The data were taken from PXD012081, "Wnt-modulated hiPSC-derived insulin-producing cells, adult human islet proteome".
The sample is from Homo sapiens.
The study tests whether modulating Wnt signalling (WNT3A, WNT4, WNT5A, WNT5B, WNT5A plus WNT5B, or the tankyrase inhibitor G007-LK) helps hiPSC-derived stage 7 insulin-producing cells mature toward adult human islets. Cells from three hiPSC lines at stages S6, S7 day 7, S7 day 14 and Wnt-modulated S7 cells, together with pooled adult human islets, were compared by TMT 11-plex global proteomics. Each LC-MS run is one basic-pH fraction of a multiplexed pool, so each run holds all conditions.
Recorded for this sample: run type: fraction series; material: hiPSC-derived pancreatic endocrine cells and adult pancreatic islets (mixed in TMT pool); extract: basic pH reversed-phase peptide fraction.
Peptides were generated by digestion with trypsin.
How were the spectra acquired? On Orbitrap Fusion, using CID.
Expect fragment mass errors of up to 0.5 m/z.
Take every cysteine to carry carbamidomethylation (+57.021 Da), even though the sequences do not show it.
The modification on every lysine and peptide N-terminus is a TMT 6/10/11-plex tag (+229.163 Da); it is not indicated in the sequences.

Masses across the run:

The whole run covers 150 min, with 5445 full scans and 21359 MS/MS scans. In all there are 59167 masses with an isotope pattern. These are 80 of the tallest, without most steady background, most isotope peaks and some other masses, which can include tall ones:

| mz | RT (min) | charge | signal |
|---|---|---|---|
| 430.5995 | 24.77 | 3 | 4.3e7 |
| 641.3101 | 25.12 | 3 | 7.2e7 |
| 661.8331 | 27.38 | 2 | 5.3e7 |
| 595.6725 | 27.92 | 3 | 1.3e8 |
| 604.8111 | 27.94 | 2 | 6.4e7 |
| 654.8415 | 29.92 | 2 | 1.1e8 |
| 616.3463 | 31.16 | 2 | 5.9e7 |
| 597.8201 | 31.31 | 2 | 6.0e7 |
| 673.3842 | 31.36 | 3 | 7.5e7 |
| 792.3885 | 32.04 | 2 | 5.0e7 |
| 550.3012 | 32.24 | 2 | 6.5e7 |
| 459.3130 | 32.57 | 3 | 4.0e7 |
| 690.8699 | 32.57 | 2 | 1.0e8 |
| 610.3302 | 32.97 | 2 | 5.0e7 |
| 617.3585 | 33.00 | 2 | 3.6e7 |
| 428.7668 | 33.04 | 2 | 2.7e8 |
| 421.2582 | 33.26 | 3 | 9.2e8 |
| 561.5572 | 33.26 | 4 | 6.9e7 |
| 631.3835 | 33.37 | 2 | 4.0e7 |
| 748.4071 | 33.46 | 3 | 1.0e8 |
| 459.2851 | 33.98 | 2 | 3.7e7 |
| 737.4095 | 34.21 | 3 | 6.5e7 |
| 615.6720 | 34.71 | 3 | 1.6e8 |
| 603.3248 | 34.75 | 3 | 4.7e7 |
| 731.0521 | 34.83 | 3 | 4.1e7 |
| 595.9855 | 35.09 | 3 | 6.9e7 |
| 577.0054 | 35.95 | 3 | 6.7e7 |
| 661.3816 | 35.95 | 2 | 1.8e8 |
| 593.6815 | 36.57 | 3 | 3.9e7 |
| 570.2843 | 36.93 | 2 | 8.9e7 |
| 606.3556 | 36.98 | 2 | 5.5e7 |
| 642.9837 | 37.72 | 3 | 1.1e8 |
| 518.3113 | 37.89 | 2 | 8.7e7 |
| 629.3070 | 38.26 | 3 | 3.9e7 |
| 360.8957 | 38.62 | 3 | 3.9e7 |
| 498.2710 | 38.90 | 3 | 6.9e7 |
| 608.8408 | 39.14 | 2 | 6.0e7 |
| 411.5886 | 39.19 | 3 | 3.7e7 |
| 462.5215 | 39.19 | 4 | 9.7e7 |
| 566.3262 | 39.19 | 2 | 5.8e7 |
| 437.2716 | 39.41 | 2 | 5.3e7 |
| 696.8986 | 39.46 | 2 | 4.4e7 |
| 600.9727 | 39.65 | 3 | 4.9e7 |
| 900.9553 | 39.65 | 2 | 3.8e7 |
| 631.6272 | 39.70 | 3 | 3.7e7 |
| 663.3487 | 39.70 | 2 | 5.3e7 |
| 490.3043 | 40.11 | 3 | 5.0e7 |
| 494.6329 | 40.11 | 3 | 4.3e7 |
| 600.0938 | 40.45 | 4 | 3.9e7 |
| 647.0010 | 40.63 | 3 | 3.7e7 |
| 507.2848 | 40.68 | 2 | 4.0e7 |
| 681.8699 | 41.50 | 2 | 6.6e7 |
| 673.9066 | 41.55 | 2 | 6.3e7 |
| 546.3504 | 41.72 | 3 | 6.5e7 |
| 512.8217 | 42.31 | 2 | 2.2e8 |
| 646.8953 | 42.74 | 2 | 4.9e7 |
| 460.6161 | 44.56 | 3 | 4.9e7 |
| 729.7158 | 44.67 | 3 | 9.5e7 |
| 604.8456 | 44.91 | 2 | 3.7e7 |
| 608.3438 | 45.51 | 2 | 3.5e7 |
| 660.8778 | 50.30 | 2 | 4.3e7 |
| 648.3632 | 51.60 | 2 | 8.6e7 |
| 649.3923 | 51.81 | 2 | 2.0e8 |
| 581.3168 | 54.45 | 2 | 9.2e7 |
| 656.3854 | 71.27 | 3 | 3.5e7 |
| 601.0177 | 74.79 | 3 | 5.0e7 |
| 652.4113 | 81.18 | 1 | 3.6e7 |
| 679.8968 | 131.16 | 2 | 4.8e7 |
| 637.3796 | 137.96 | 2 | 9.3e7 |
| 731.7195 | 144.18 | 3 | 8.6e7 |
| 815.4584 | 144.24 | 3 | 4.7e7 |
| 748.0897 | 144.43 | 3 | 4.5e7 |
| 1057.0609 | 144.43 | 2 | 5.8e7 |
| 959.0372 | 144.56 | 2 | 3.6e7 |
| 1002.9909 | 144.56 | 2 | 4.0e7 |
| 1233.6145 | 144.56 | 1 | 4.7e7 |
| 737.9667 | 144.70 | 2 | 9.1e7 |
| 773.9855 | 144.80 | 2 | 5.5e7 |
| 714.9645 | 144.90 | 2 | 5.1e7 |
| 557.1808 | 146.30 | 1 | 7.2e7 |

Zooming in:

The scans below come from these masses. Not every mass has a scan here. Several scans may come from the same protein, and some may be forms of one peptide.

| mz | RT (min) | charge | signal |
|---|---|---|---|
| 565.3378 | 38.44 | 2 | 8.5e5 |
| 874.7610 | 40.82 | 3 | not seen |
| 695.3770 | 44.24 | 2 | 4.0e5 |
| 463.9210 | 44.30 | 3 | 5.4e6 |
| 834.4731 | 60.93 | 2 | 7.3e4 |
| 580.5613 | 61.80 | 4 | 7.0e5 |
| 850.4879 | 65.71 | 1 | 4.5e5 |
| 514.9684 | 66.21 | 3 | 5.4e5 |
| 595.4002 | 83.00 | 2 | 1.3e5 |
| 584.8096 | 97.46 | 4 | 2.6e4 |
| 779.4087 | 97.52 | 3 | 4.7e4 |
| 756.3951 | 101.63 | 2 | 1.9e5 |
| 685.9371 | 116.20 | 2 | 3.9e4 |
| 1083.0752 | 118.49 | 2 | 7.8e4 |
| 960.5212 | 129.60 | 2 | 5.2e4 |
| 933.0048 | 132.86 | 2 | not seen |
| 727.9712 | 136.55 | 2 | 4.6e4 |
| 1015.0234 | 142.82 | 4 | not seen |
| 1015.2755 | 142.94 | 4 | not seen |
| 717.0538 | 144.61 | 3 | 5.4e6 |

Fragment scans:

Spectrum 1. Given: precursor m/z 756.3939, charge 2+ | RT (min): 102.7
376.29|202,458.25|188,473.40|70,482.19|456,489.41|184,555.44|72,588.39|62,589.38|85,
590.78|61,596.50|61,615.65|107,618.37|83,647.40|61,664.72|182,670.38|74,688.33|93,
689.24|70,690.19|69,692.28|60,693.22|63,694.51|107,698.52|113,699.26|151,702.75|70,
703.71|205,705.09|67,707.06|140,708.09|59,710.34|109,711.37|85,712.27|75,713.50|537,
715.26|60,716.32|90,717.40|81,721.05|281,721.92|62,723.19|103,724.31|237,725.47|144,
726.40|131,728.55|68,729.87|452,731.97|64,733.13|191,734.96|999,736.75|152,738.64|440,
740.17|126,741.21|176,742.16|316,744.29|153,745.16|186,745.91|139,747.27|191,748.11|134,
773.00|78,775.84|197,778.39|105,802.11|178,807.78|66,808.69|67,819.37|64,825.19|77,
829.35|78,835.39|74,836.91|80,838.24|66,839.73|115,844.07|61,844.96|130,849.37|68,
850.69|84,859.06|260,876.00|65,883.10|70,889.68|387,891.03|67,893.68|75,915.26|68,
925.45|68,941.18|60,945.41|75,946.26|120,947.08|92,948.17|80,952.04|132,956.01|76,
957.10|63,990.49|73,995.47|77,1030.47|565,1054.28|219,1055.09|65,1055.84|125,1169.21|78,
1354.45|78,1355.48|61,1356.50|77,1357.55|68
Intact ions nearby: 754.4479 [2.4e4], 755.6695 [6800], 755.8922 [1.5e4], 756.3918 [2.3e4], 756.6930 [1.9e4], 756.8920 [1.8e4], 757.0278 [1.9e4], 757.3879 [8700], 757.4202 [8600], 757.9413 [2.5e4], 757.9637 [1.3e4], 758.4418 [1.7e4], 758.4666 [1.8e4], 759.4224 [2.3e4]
Top hit: IDMVNLDGSYR (90%)
Source protein: Low-density lipoprotein receptor-related protein 2 (LRP2, P98164)
Matched peaks: y4 at 482.19, y6 at 710.34, b2 at 458.25, b3 at 589.38, b4 at 688.33, b7 at 1030.47, y6-H2O at 692.28, y6-NH3 at 693.22, b4-H2O at 670.38, prec-H2O++ at 747.27

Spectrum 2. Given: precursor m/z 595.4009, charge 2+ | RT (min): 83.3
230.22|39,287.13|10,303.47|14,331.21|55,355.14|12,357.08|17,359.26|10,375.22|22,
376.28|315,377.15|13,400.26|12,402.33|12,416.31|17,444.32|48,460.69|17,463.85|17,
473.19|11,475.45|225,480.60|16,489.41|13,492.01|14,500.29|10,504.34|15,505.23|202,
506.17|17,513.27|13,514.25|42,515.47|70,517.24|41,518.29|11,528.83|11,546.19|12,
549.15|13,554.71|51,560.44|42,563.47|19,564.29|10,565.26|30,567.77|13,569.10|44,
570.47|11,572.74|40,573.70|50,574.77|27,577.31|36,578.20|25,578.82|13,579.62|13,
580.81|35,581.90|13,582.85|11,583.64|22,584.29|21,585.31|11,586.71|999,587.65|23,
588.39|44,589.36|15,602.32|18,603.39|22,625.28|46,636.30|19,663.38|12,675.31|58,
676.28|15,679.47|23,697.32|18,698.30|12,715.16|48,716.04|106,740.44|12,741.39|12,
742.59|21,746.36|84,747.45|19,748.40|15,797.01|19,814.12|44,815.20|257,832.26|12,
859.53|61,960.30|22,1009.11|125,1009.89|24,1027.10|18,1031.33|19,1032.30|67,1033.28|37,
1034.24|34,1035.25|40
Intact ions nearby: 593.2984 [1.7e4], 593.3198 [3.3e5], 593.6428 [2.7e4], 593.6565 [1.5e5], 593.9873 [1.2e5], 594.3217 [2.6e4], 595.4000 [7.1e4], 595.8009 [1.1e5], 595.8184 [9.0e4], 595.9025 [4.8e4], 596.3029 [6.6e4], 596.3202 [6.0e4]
Top hit: TIASLVK (99%)
Source protein: REST corepressor 3 (RCOR3, Q9P2K3)
Matched peaks: y1 at 376.28, y2 at 475.45, y3 at 588.39, y4 at 675.31, y5 at 746.36, y6 at 859.53, b1 at 331.21, b2 at 444.32, b3 at 515.47, b4-H2O at 584.29, prec-H2O++ at 586.71, y1 iso1 at 377.15, y3 iso1 at 589.36, y4 iso1 at 676.28, y5 iso1 at 747.45

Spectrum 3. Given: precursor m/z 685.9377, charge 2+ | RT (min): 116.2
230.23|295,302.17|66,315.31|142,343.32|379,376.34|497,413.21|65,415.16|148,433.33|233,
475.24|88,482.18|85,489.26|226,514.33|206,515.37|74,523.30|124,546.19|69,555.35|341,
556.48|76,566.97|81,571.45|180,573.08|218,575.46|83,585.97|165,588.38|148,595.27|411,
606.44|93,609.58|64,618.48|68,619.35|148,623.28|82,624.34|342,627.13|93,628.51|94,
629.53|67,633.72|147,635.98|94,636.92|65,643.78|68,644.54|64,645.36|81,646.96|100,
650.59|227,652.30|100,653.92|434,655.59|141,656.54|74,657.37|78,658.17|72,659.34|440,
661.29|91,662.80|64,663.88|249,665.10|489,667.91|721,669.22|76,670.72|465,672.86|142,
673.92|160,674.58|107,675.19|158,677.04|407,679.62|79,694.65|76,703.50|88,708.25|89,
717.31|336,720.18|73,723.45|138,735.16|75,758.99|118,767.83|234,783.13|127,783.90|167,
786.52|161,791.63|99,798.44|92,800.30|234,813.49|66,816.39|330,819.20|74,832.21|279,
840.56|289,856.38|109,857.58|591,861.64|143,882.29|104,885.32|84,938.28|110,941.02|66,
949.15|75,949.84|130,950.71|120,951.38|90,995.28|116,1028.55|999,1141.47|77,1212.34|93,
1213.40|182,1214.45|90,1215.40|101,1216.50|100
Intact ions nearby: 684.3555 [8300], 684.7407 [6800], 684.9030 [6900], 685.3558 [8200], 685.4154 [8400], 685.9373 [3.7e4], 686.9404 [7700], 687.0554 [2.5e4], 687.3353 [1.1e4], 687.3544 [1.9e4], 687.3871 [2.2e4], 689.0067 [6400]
Top hit: LPDEVVLK (85%)
Source protein: F-box only protein 11 (FBXO11, Q86XK2)
Matched peaks: y1 at 376.34, y2 at 489.26, y3 at 588.38, y5 at 816.39, y7 at 1028.55, b1 at 343.32, b3 at 555.35, y3-NH3 at 571.45, a1 at 315.31, prec-H2O++ at 677.04, b3 iso1 at 556.48

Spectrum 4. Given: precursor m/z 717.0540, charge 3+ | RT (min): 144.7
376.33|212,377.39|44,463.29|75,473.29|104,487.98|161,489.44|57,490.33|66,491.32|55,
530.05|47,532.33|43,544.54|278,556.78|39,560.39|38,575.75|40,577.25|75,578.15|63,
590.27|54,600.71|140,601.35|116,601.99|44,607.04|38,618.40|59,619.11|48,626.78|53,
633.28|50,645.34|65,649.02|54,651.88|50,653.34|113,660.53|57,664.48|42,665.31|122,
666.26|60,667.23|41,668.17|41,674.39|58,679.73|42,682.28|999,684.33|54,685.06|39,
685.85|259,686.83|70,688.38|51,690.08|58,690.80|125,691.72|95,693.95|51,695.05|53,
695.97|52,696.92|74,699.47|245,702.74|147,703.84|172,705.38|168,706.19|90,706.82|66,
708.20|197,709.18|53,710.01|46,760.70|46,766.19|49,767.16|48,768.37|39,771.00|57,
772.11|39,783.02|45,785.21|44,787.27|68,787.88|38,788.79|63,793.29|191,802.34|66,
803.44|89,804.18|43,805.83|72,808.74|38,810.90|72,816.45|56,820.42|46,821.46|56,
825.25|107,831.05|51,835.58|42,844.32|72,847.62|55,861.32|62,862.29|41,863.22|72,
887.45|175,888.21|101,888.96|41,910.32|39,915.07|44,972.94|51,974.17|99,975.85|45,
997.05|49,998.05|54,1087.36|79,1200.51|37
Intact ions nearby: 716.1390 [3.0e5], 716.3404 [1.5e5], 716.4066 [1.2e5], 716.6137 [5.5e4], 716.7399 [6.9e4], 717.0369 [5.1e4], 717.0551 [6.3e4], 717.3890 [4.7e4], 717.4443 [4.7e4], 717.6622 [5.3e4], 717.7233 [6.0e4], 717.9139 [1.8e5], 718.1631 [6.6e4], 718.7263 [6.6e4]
Top hit: MEEEILLLEDQNSK (90%)
Source protein: Myosin-10 (MYH10, P35580)
Matched peaks: y1 at 376.33, y2 at 463.29, y3 at 577.25, y4 at 705.38, y5 at 820.42, b3 at 619.11, b5 at 861.32, b6 at 974.17, b7++ at 544.54, b8 at 1200.51, b8++ at 600.71, b9++ at 665.31, b13++ at 887.45, y5-NH3 at 803.44, y1 iso1 at 377.39, y4 iso1 at 706.19, b5 iso1 at 862.29

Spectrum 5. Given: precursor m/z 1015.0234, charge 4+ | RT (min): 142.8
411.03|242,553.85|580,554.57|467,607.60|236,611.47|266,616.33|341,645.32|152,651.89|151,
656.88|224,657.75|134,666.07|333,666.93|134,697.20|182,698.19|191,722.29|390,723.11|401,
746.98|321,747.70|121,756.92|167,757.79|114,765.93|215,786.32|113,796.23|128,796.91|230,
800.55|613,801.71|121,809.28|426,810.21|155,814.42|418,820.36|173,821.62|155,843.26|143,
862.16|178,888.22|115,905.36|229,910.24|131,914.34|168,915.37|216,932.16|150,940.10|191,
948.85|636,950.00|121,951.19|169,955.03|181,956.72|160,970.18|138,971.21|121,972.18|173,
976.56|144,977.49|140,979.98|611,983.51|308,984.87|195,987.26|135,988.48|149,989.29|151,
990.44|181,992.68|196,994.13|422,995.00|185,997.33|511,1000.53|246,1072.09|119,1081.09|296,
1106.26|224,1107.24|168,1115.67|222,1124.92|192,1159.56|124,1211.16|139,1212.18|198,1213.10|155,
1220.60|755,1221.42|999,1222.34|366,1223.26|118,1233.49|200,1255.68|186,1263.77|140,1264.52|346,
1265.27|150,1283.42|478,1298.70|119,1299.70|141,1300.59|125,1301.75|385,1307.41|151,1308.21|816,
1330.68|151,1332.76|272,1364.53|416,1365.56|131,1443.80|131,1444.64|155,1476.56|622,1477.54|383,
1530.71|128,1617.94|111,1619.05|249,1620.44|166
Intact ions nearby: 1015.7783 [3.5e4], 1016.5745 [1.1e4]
Top hit: RGSDELLSGSVLSSPNSNMSSMVVTAN(+0.98)GNDSKK (95%)
Source protein: Polypyrimidine tract-binding protein 2 (PTBP2, Q9UKA9)
Matched peaks: y3++ at 411.03, y6++ at 553.85, y7 at 1221.42, y7++ at 611.47, y10++ at 746.98, y12++ at 862.16, y19++ at 1220.60, y19+++ at 814.42, y20++ at 1264.52, y22++ at 1364.53, b4 at 645.32, b7 at 1000.53, b10++ at 616.33, b11 at 1330.68, b11++ at 666.07, b12 at 1443.80, b12++ at 722.29, b13 at 1530.71, b13++ at 765.93, b14 at 1617.94, b16++ at 915.37, b19++ at 1081.09, b20++ at 1124.92, b22++ at 1233.49, b23++ at 1283.42, b24++ at 1332.76, b27++ at 1476.56, b7-NH3 at 983.51, y7 iso1 at 1222.34

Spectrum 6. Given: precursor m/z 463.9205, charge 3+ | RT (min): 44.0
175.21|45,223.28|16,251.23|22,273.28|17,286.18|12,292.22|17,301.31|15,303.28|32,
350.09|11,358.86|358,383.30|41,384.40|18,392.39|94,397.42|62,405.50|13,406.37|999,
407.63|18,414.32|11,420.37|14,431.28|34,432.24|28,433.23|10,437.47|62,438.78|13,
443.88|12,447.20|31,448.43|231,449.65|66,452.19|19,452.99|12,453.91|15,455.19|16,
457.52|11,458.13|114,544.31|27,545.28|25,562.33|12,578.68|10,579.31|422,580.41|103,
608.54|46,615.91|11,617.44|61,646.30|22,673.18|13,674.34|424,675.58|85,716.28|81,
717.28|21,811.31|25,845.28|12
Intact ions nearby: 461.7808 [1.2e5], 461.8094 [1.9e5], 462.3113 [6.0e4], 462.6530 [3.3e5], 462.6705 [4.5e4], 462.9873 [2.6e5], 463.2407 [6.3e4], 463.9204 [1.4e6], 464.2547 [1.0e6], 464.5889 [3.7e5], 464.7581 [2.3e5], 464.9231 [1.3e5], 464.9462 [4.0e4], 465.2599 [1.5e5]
Top hit: AFPEHLYQR (99%)
Source protein: Dihydropyrimidinase-related protein 1 (CRMP1, Q14194)
Matched peaks: y1 at 175.21, y2 at 303.28, y4 at 579.31, y5 at 716.28, y5++ at 358.86, b2 at 448.43, b4 at 674.34, b5 at 811.31, b5++ at 406.37, b7++ at 544.31, b8++ at 608.54, b5-H2O++ at 397.42, prec-H2O+++ at 458.13, y4 iso1 at 580.41, y5 iso1 at 717.28

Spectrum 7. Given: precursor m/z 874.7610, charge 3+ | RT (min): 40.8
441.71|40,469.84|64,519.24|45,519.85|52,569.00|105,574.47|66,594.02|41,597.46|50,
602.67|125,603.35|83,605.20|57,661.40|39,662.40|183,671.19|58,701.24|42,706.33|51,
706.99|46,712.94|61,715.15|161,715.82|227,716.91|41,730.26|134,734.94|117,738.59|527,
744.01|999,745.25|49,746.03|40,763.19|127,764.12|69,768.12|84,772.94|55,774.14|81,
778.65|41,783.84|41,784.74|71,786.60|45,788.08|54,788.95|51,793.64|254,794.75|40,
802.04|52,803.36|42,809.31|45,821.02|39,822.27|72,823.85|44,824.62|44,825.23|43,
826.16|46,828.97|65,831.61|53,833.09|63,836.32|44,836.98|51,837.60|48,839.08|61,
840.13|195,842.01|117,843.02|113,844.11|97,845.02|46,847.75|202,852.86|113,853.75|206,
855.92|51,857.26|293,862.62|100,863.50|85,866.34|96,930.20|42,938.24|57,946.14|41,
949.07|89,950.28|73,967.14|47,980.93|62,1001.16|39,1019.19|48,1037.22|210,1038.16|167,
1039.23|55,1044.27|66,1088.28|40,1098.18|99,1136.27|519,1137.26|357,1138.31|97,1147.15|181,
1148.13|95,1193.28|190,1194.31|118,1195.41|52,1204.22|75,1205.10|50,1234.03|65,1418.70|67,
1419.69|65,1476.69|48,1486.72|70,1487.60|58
Top hit: TGP(+15.99)P(+15.99)GPP(+15.99)GVVGPQGPTGETGPM(+15.99)GER (20%) or TGP(+15.99)P(+15.99)GPP(+15.99)GVVGPQGPTGETGP(+15.99)MGER (10%) or TGPP(+15.99)GP(+15.99)P(+15.99)GVVGPQGPTGETGPM(+15.99)GER (5%)
These differ only in where the modification sits.
Source protein: Collagen alpha-1(V) chain (COL5A1, P20908), if the peptide is right
Matched peaks for the leading candidate: y7 at 763.19, y9 at 949.07, y11 at 1147.15, y12 at 1204.22, y12++ at 602.67, y14++ at 715.15, y15++ at 744.01, y16++ at 793.64, b5 at 671.19, b6 at 768.12, b8 at 938.24, b9 at 1037.22, b10 at 1136.27, b11 at 1193.28, b14++ at 738.59, y7 iso1 at 764.12, b9 iso1 at 1038.16, b10 iso1 at 1137.26, y11 iso1 at 1148.13, b11 iso1 at 1194.31, y12 iso1 at 1205.10

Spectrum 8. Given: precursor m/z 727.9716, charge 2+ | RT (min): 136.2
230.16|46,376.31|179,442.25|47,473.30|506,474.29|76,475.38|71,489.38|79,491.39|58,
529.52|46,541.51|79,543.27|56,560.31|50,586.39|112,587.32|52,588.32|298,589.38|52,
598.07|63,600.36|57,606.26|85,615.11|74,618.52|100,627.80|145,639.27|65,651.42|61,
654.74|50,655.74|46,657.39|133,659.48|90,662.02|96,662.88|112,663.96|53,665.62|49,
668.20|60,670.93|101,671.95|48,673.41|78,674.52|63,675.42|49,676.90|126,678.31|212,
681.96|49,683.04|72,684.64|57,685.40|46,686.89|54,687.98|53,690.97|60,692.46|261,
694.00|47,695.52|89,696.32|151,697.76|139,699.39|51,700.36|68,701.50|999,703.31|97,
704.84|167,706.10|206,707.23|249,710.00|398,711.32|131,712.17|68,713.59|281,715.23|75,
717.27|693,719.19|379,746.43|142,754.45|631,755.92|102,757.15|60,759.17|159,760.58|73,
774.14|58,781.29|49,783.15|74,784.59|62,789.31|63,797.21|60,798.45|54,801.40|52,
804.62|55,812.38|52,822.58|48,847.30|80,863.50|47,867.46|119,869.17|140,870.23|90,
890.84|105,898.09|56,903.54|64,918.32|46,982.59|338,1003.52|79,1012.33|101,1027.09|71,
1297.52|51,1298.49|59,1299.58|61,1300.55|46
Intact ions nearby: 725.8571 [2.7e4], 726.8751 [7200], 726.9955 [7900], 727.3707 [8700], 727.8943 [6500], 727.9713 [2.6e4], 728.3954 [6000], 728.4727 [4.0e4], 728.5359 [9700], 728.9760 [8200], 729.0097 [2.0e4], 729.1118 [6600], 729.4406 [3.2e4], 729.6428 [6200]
Top hit: TGSLLPALPK (99%)
Source protein: Low-density lipoprotein receptor-related protein 2 (LRP2, P98164)
Matched peaks: y1 at 376.31, y2 at 473.30, y3 at 586.39, y4 at 657.39, y5 at 754.45, y6 at 867.46, b4 at 588.32, b5 at 701.50, b8 at 982.59, a4 at 560.31, a5 at 673.41, prec-H2O++ at 719.19, y2 iso1 at 474.29, y3 iso1 at 587.32, b4 iso1 at 589.38

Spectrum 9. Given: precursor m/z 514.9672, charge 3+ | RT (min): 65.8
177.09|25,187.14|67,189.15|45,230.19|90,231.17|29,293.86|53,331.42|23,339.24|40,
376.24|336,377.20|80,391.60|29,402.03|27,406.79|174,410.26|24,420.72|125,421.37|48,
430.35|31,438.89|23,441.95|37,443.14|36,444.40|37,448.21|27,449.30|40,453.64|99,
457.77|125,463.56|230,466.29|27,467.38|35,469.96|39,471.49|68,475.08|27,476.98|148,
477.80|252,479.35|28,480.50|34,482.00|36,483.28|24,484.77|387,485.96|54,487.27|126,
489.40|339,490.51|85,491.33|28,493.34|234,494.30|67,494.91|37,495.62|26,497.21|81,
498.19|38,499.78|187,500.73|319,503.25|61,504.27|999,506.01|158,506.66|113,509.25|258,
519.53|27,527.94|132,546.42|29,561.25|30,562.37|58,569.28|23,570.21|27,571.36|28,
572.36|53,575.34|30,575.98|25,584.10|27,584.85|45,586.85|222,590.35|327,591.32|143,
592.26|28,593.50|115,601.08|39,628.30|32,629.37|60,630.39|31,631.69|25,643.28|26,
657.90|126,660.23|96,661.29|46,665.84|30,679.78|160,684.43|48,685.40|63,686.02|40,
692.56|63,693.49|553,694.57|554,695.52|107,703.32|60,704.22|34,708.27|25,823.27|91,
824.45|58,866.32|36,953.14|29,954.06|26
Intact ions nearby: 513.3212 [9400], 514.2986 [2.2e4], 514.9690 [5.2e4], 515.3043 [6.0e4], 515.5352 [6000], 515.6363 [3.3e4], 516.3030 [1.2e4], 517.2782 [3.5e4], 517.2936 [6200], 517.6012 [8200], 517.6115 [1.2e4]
Top hit: RMCYLTIK (95%)
Source protein: Coatomer subunit gamma-1 (COPG1, Q9Y678) (or a close relative)
Matched peaks: y1 at 376.24, y2 at 489.40, y3 at 590.35, b4++ at 420.72, b6++ at 527.94, b3-NH3 at 660.23, prec-H2O+++ at 509.25, y1 iso1 at 377.20, y2 iso1 at 490.51, y3 iso1 at 591.32, b3-NH3 iso1 at 661.29

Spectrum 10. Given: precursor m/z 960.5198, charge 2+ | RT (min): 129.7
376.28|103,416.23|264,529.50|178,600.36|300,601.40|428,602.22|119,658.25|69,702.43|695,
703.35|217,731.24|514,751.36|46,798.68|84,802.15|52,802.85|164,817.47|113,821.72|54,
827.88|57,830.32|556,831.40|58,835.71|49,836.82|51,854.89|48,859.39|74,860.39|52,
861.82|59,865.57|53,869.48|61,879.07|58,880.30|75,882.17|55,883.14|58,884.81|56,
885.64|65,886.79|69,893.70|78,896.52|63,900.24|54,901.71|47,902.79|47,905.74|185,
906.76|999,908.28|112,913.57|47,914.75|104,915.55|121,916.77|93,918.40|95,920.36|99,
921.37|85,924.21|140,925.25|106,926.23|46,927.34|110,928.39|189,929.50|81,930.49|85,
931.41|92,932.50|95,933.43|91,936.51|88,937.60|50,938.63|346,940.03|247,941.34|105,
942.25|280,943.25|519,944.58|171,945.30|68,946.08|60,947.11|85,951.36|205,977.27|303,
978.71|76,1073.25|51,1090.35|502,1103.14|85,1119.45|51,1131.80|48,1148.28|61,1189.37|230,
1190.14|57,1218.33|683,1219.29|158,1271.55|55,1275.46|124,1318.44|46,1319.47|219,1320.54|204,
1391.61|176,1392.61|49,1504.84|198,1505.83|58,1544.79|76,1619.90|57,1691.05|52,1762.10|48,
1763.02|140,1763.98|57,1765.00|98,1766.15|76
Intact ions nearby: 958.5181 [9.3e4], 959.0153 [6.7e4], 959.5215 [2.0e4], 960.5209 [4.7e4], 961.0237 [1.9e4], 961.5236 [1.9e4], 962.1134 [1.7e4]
Top hit: ADIAMVICDTPQK (99%)
Source protein: Long-chain-fatty-acid--CoA ligase 5 (ACSL5, Q9ULC5)
Matched peaks: y1 at 376.28, y3 at 601.40, y4 at 702.43, y5 at 817.47, y6 at 977.27, y7 at 1090.35, y8 at 1189.37, y10 at 1391.61, y11 at 1504.84, b2 at 416.23, b4 at 600.36, b5 at 731.24, b6 at 830.32, b7 at 943.25, b9 at 1218.33, b10 at 1319.47, b12 at 1544.79, prec-H2O++ at 951.36, y3 iso1 at 602.22, b6 iso1 at 831.40, b9 iso1 at 1219.29, y10 iso1 at 1392.61, y11 iso1 at 1505.83

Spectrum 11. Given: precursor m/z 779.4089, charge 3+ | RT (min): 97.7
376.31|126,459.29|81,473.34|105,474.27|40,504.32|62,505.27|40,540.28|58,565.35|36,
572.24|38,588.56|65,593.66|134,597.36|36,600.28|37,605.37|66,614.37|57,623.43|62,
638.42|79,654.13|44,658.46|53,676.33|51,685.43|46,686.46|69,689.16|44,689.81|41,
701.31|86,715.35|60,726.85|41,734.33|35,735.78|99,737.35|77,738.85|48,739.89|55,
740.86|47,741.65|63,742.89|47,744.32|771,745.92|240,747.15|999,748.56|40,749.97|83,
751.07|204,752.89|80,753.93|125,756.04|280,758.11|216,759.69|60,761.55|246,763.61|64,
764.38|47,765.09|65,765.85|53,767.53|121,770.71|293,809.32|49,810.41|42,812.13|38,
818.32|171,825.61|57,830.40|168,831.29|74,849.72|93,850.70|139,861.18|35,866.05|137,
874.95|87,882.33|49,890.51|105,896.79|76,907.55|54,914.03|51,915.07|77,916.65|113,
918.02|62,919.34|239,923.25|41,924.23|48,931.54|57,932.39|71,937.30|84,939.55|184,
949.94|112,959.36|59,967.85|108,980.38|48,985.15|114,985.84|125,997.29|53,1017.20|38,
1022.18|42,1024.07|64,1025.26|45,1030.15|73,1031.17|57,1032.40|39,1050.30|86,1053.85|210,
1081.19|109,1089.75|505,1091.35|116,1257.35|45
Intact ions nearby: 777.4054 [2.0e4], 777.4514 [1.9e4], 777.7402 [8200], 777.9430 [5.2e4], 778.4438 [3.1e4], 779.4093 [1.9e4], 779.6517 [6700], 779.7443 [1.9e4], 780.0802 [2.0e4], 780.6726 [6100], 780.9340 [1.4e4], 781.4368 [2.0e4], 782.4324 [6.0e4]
Top hit: HAAEVARDNLAEELEGVAGR (99%)
Source protein: Nestin (NES, P48681)
Matched peaks: y5 at 459.29, y7 at 701.31, y8 at 830.40, y14++ at 765.09, y18++ at 949.94, y19++ at 985.84, b4 at 638.42, b5 at 737.35, b12++ at 753.93, b13++ at 818.32, b14++ at 874.95, b15++ at 939.55, b16++ at 967.85, y14-H2O++ at 756.04, b14-H2O++ at 866.05, y8 iso1 at 831.29

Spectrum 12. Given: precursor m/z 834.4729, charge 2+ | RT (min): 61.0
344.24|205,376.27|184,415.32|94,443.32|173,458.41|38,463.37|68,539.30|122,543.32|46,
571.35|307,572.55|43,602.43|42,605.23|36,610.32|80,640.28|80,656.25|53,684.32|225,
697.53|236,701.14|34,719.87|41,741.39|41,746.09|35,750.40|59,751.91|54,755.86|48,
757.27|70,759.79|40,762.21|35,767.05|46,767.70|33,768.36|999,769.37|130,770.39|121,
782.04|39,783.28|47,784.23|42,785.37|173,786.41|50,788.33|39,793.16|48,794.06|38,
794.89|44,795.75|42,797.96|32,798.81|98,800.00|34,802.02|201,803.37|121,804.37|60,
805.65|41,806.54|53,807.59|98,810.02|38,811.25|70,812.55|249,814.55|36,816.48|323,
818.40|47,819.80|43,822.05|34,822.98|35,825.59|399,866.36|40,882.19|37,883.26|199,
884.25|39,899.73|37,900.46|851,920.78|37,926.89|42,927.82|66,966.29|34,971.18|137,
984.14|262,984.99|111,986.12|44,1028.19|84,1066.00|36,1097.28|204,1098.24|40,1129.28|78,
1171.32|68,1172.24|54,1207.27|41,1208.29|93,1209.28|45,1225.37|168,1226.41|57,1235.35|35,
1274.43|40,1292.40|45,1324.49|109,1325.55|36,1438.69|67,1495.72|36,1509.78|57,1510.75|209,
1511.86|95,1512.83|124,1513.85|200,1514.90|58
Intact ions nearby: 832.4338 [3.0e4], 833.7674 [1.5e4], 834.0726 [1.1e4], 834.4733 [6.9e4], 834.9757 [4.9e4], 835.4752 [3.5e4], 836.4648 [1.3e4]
Top hit: NVQLTDAGTYK (99%)
Source protein: V-set domain-containing T-cell activation inhibitor 1 (VTCN1, Q7Z7D3)
Matched peaks: y1 at 376.27, y2 at 539.30, y3 at 640.28, y4 at 697.53, y5 at 768.36, y6 at 883.26, y9 at 1225.37, y10 at 1324.49, b1 at 344.24, b2 at 443.32, b3 at 571.35, b4 at 684.32, b5 at 785.37, b6 at 900.46, y5-H2O at 750.40, y6-NH3 at 866.36, a2 at 415.32, a3 at 543.32, prec-H2O++ at 825.59, b3 iso1 at 572.55, y5 iso1 at 769.37, b5 iso1 at 786.41, y6 iso1 at 884.25, y9 iso1 at 1226.41, y10 iso1 at 1325.55

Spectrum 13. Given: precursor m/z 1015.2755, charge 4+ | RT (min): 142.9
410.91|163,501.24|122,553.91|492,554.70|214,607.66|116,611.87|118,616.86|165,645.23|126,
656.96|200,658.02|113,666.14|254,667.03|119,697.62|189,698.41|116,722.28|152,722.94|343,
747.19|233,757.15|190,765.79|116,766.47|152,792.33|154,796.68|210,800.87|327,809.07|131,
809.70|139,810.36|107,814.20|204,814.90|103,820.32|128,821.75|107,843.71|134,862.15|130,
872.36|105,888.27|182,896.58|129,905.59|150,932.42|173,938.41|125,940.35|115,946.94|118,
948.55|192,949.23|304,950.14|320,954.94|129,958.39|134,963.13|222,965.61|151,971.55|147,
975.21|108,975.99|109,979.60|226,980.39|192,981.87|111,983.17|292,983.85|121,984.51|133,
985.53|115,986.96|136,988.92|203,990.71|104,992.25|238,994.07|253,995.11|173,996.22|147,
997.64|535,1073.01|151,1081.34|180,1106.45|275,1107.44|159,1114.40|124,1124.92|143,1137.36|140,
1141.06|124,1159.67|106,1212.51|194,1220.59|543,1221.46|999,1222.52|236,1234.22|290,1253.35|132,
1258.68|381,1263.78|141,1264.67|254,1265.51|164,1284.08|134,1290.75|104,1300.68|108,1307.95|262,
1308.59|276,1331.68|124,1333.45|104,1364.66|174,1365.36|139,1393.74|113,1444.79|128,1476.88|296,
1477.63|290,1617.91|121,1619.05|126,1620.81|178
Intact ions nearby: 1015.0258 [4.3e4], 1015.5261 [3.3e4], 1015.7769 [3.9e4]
Top hit: RGSDELLSGSVLSSPNSNMSSMVVTAN(+0.98)GNDSKK isolated at M+1 (40%)
Source protein: Polypyrimidine tract-binding protein 2 (PTBP2, Q9UKA9), if the peptide is right
Matched peaks: y6++ at 553.91, y7 at 1221.46, y9 at 1393.74, y12++ at 862.15, y14++ at 949.23, y19++ at 1220.59, y21++ at 1307.95, b4 at 645.23, b11++ at 666.14, b14 at 1617.91, b14++ at 809.70, b19++ at 1081.34, y7 iso1 at 1222.52, b14 iso1 at 1619.05

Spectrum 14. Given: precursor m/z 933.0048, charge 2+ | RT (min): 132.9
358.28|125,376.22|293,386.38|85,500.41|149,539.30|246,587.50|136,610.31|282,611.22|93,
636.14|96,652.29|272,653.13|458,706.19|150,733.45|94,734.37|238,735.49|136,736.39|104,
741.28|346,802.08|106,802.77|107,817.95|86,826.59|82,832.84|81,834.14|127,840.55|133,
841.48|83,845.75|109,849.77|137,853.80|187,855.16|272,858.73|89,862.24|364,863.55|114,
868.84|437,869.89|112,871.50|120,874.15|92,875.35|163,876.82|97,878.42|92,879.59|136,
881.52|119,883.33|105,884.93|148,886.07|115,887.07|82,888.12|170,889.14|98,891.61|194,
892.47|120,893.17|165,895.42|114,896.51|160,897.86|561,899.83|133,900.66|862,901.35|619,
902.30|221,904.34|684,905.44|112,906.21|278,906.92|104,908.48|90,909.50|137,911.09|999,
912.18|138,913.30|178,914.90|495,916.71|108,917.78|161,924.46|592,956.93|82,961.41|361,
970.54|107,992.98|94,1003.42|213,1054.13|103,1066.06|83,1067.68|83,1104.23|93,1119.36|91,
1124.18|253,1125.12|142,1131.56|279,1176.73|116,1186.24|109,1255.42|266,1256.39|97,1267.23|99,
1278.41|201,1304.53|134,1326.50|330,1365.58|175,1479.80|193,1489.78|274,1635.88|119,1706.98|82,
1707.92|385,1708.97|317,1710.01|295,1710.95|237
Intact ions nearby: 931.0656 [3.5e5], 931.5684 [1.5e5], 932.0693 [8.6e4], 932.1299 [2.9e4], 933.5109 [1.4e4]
Top hit: GVNSFQVYMAYK (99%)
Source protein: Dihydropyrimidinase-related protein 1 (CRMP1, Q14194)
Matched peaks: y1 at 376.22, y2 at 539.30, y3 at 610.31, y4 at 741.28, y5 at 904.34, y6 at 1003.42, y7 at 1131.56, y8 at 1278.41, y9 at 1365.58, y10 at 1479.80, b5 at 734.37, b6 at 862.24, b7 at 961.41, b9 at 1255.42, b10 at 1326.50, b11 at 1489.78, a2 or y1-H2O at 358.28, y3 iso1 at 611.22, b5 iso1 at 735.49, y5 iso1 at 905.44, b9 iso1 at 1256.39

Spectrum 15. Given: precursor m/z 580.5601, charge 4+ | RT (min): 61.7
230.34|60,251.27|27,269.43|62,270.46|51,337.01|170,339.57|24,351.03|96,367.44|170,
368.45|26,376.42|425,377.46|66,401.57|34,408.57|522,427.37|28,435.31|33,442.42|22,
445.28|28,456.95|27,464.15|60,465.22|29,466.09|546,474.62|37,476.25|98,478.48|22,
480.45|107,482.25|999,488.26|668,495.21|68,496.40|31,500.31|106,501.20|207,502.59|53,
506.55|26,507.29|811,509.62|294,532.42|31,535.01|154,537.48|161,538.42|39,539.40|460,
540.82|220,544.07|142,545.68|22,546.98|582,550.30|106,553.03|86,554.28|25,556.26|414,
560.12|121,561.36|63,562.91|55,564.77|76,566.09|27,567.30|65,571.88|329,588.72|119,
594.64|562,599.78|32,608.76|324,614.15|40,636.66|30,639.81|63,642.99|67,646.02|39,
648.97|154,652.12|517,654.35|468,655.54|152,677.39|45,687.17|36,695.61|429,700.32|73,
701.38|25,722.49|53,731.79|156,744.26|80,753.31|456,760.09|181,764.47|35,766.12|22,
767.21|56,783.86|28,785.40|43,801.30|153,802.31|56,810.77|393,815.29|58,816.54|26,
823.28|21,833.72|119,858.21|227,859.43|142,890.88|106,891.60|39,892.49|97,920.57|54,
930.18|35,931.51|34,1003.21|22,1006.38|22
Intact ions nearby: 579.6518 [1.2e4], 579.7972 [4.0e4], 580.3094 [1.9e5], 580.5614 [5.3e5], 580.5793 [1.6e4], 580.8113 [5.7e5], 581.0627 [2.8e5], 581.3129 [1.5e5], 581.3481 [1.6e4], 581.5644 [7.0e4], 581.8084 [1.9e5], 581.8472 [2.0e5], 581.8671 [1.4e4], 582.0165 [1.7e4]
Top hit: HIGYDDSSKGFDYK (99%)
Source protein: S-adenosylmethionine synthase isoform type-2 (MAT2A, P31153)
Matched peaks: y1 at 376.42, y2 at 539.40, y3 at 654.35, y7++ at 652.12, y8++ at 695.61, y9++ at 753.31, y10++ at 810.77, y10+++ at 540.82, y12++ at 920.57, b1 at 367.44, b2 at 480.45, b3 at 537.48, b4++ at 351.03, b5++ at 408.57, b6++ at 466.09, b7++ at 509.62, b8++ at 553.03, b9++ at 731.79, b9+++ at 488.26, b10++ at 760.09, b10+++ at 507.29, b11++ at 833.72, b11+++ at 556.26, b12++ at 890.88, b12+++ at 594.64, b13+++ at 648.97, b7-H2O++ at 500.31, b8-H2O++ at 544.07, b1 iso1 at 368.45, y1 iso1 at 377.46, b3 iso1 at 538.42, y3 iso1 at 655.54

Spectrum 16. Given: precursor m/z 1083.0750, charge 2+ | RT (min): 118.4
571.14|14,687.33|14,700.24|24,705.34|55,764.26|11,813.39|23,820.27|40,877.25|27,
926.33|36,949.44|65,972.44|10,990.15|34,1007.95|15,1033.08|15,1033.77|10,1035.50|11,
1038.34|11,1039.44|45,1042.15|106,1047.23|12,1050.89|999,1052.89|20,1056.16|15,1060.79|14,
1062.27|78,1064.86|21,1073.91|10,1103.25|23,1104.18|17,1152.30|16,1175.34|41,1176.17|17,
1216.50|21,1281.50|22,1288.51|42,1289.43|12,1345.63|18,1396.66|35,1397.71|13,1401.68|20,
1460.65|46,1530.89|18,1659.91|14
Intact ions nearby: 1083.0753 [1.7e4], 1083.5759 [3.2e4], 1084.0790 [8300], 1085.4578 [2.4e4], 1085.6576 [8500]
Relative to scan 4, this peptide measures about 16.00 Da heavier. Shared peaks include scan 4's y4 and y5. Shifted by that mass: that scan's b5 to 877.25, b6 to 990.15, b8 to 1216.50.
Top hit: M(+15.99)EEEILLLEDQNSK (99%)
Source protein: Myosin-10 (MYH10, P35580)
Matched peaks: y4 at 705.34, y5 at 820.27, y6 at 949.44, y7 at 1062.27, y8 at 1175.34, y9 at 1288.51, b5 at 877.25, b6 at 990.15, b7 at 1103.25, b8 at 1216.50, b10 at 1460.65, b7 iso1 at 1104.18, y8 iso1 at 1176.17, y9 iso1 at 1289.43

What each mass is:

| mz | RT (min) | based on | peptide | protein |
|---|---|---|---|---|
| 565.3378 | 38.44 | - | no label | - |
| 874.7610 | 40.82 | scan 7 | TGP(+15.99)P(+15.99)GPP(+15.99)GVVGPQGPTGETGPM(+15.99)GER (only a guess) | COL5A1, if the peptide is right |
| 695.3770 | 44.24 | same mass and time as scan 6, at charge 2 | AFPEHLYQR | CRMP1 |
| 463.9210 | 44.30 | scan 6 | AFPEHLYQR | CRMP1 |
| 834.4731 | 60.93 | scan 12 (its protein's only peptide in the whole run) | NVQLTDAGTYK | VTCN1 (rests on one peptide) |
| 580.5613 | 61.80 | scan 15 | HIGYDDSSKGFDYK | MAT2A |
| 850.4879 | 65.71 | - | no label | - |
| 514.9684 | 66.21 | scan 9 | RMCYLTIK | COPG1 (or a close relative) |
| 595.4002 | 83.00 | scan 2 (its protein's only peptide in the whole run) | TIASLVK | RCOR3 (rests on one peptide) |
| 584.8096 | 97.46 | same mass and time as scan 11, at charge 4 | HAAEVARDNLAEELEGVAGR | NES |
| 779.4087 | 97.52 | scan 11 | HAAEVARDNLAEELEGVAGR | NES |
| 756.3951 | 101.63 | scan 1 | IDMVNLDGSYR | LRP2 |
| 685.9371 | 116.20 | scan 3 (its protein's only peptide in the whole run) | LPDEVVLK | FBXO11 (rests on one peptide) |
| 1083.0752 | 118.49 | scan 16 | M(+15.99)EEEILLLEDQNSK | MYH10 |
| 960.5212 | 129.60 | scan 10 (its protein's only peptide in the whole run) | ADIAMVICDTPQK | ACSL5 (rests on one peptide) |
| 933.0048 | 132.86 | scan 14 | GVNSFQVYMAYK | CRMP1 |
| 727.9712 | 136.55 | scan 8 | TGSLLPALPK | LRP2 |
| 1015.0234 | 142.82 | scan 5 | RGSDELLSGSVLSSPNSNMSSMVVTAN(+0.98)GNDSKK | PTBP2 |
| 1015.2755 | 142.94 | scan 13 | RGSDELLSGSVLSSPNSNMSSMVVTAN(+0.98)GNDSKK isolated at M+1 (only a guess) | PTBP2, if the peptide is right |
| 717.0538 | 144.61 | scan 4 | MEEEILLLEDQNSK | MYH10 |

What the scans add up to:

- Scans 1 and 8: 2 peptides of Low-density lipoprotein receptor-related protein 2 (LRP2, P98164). These scans cover residues 491-501 and 4451-4460 of its 4655 residues.
- Scans 6 and 14: 2 peptides of Dihydropyrimidinase-related protein 1 (CRMP1, Q14194). These scans cover residues 160-171 and 473-481 of its 572 residues.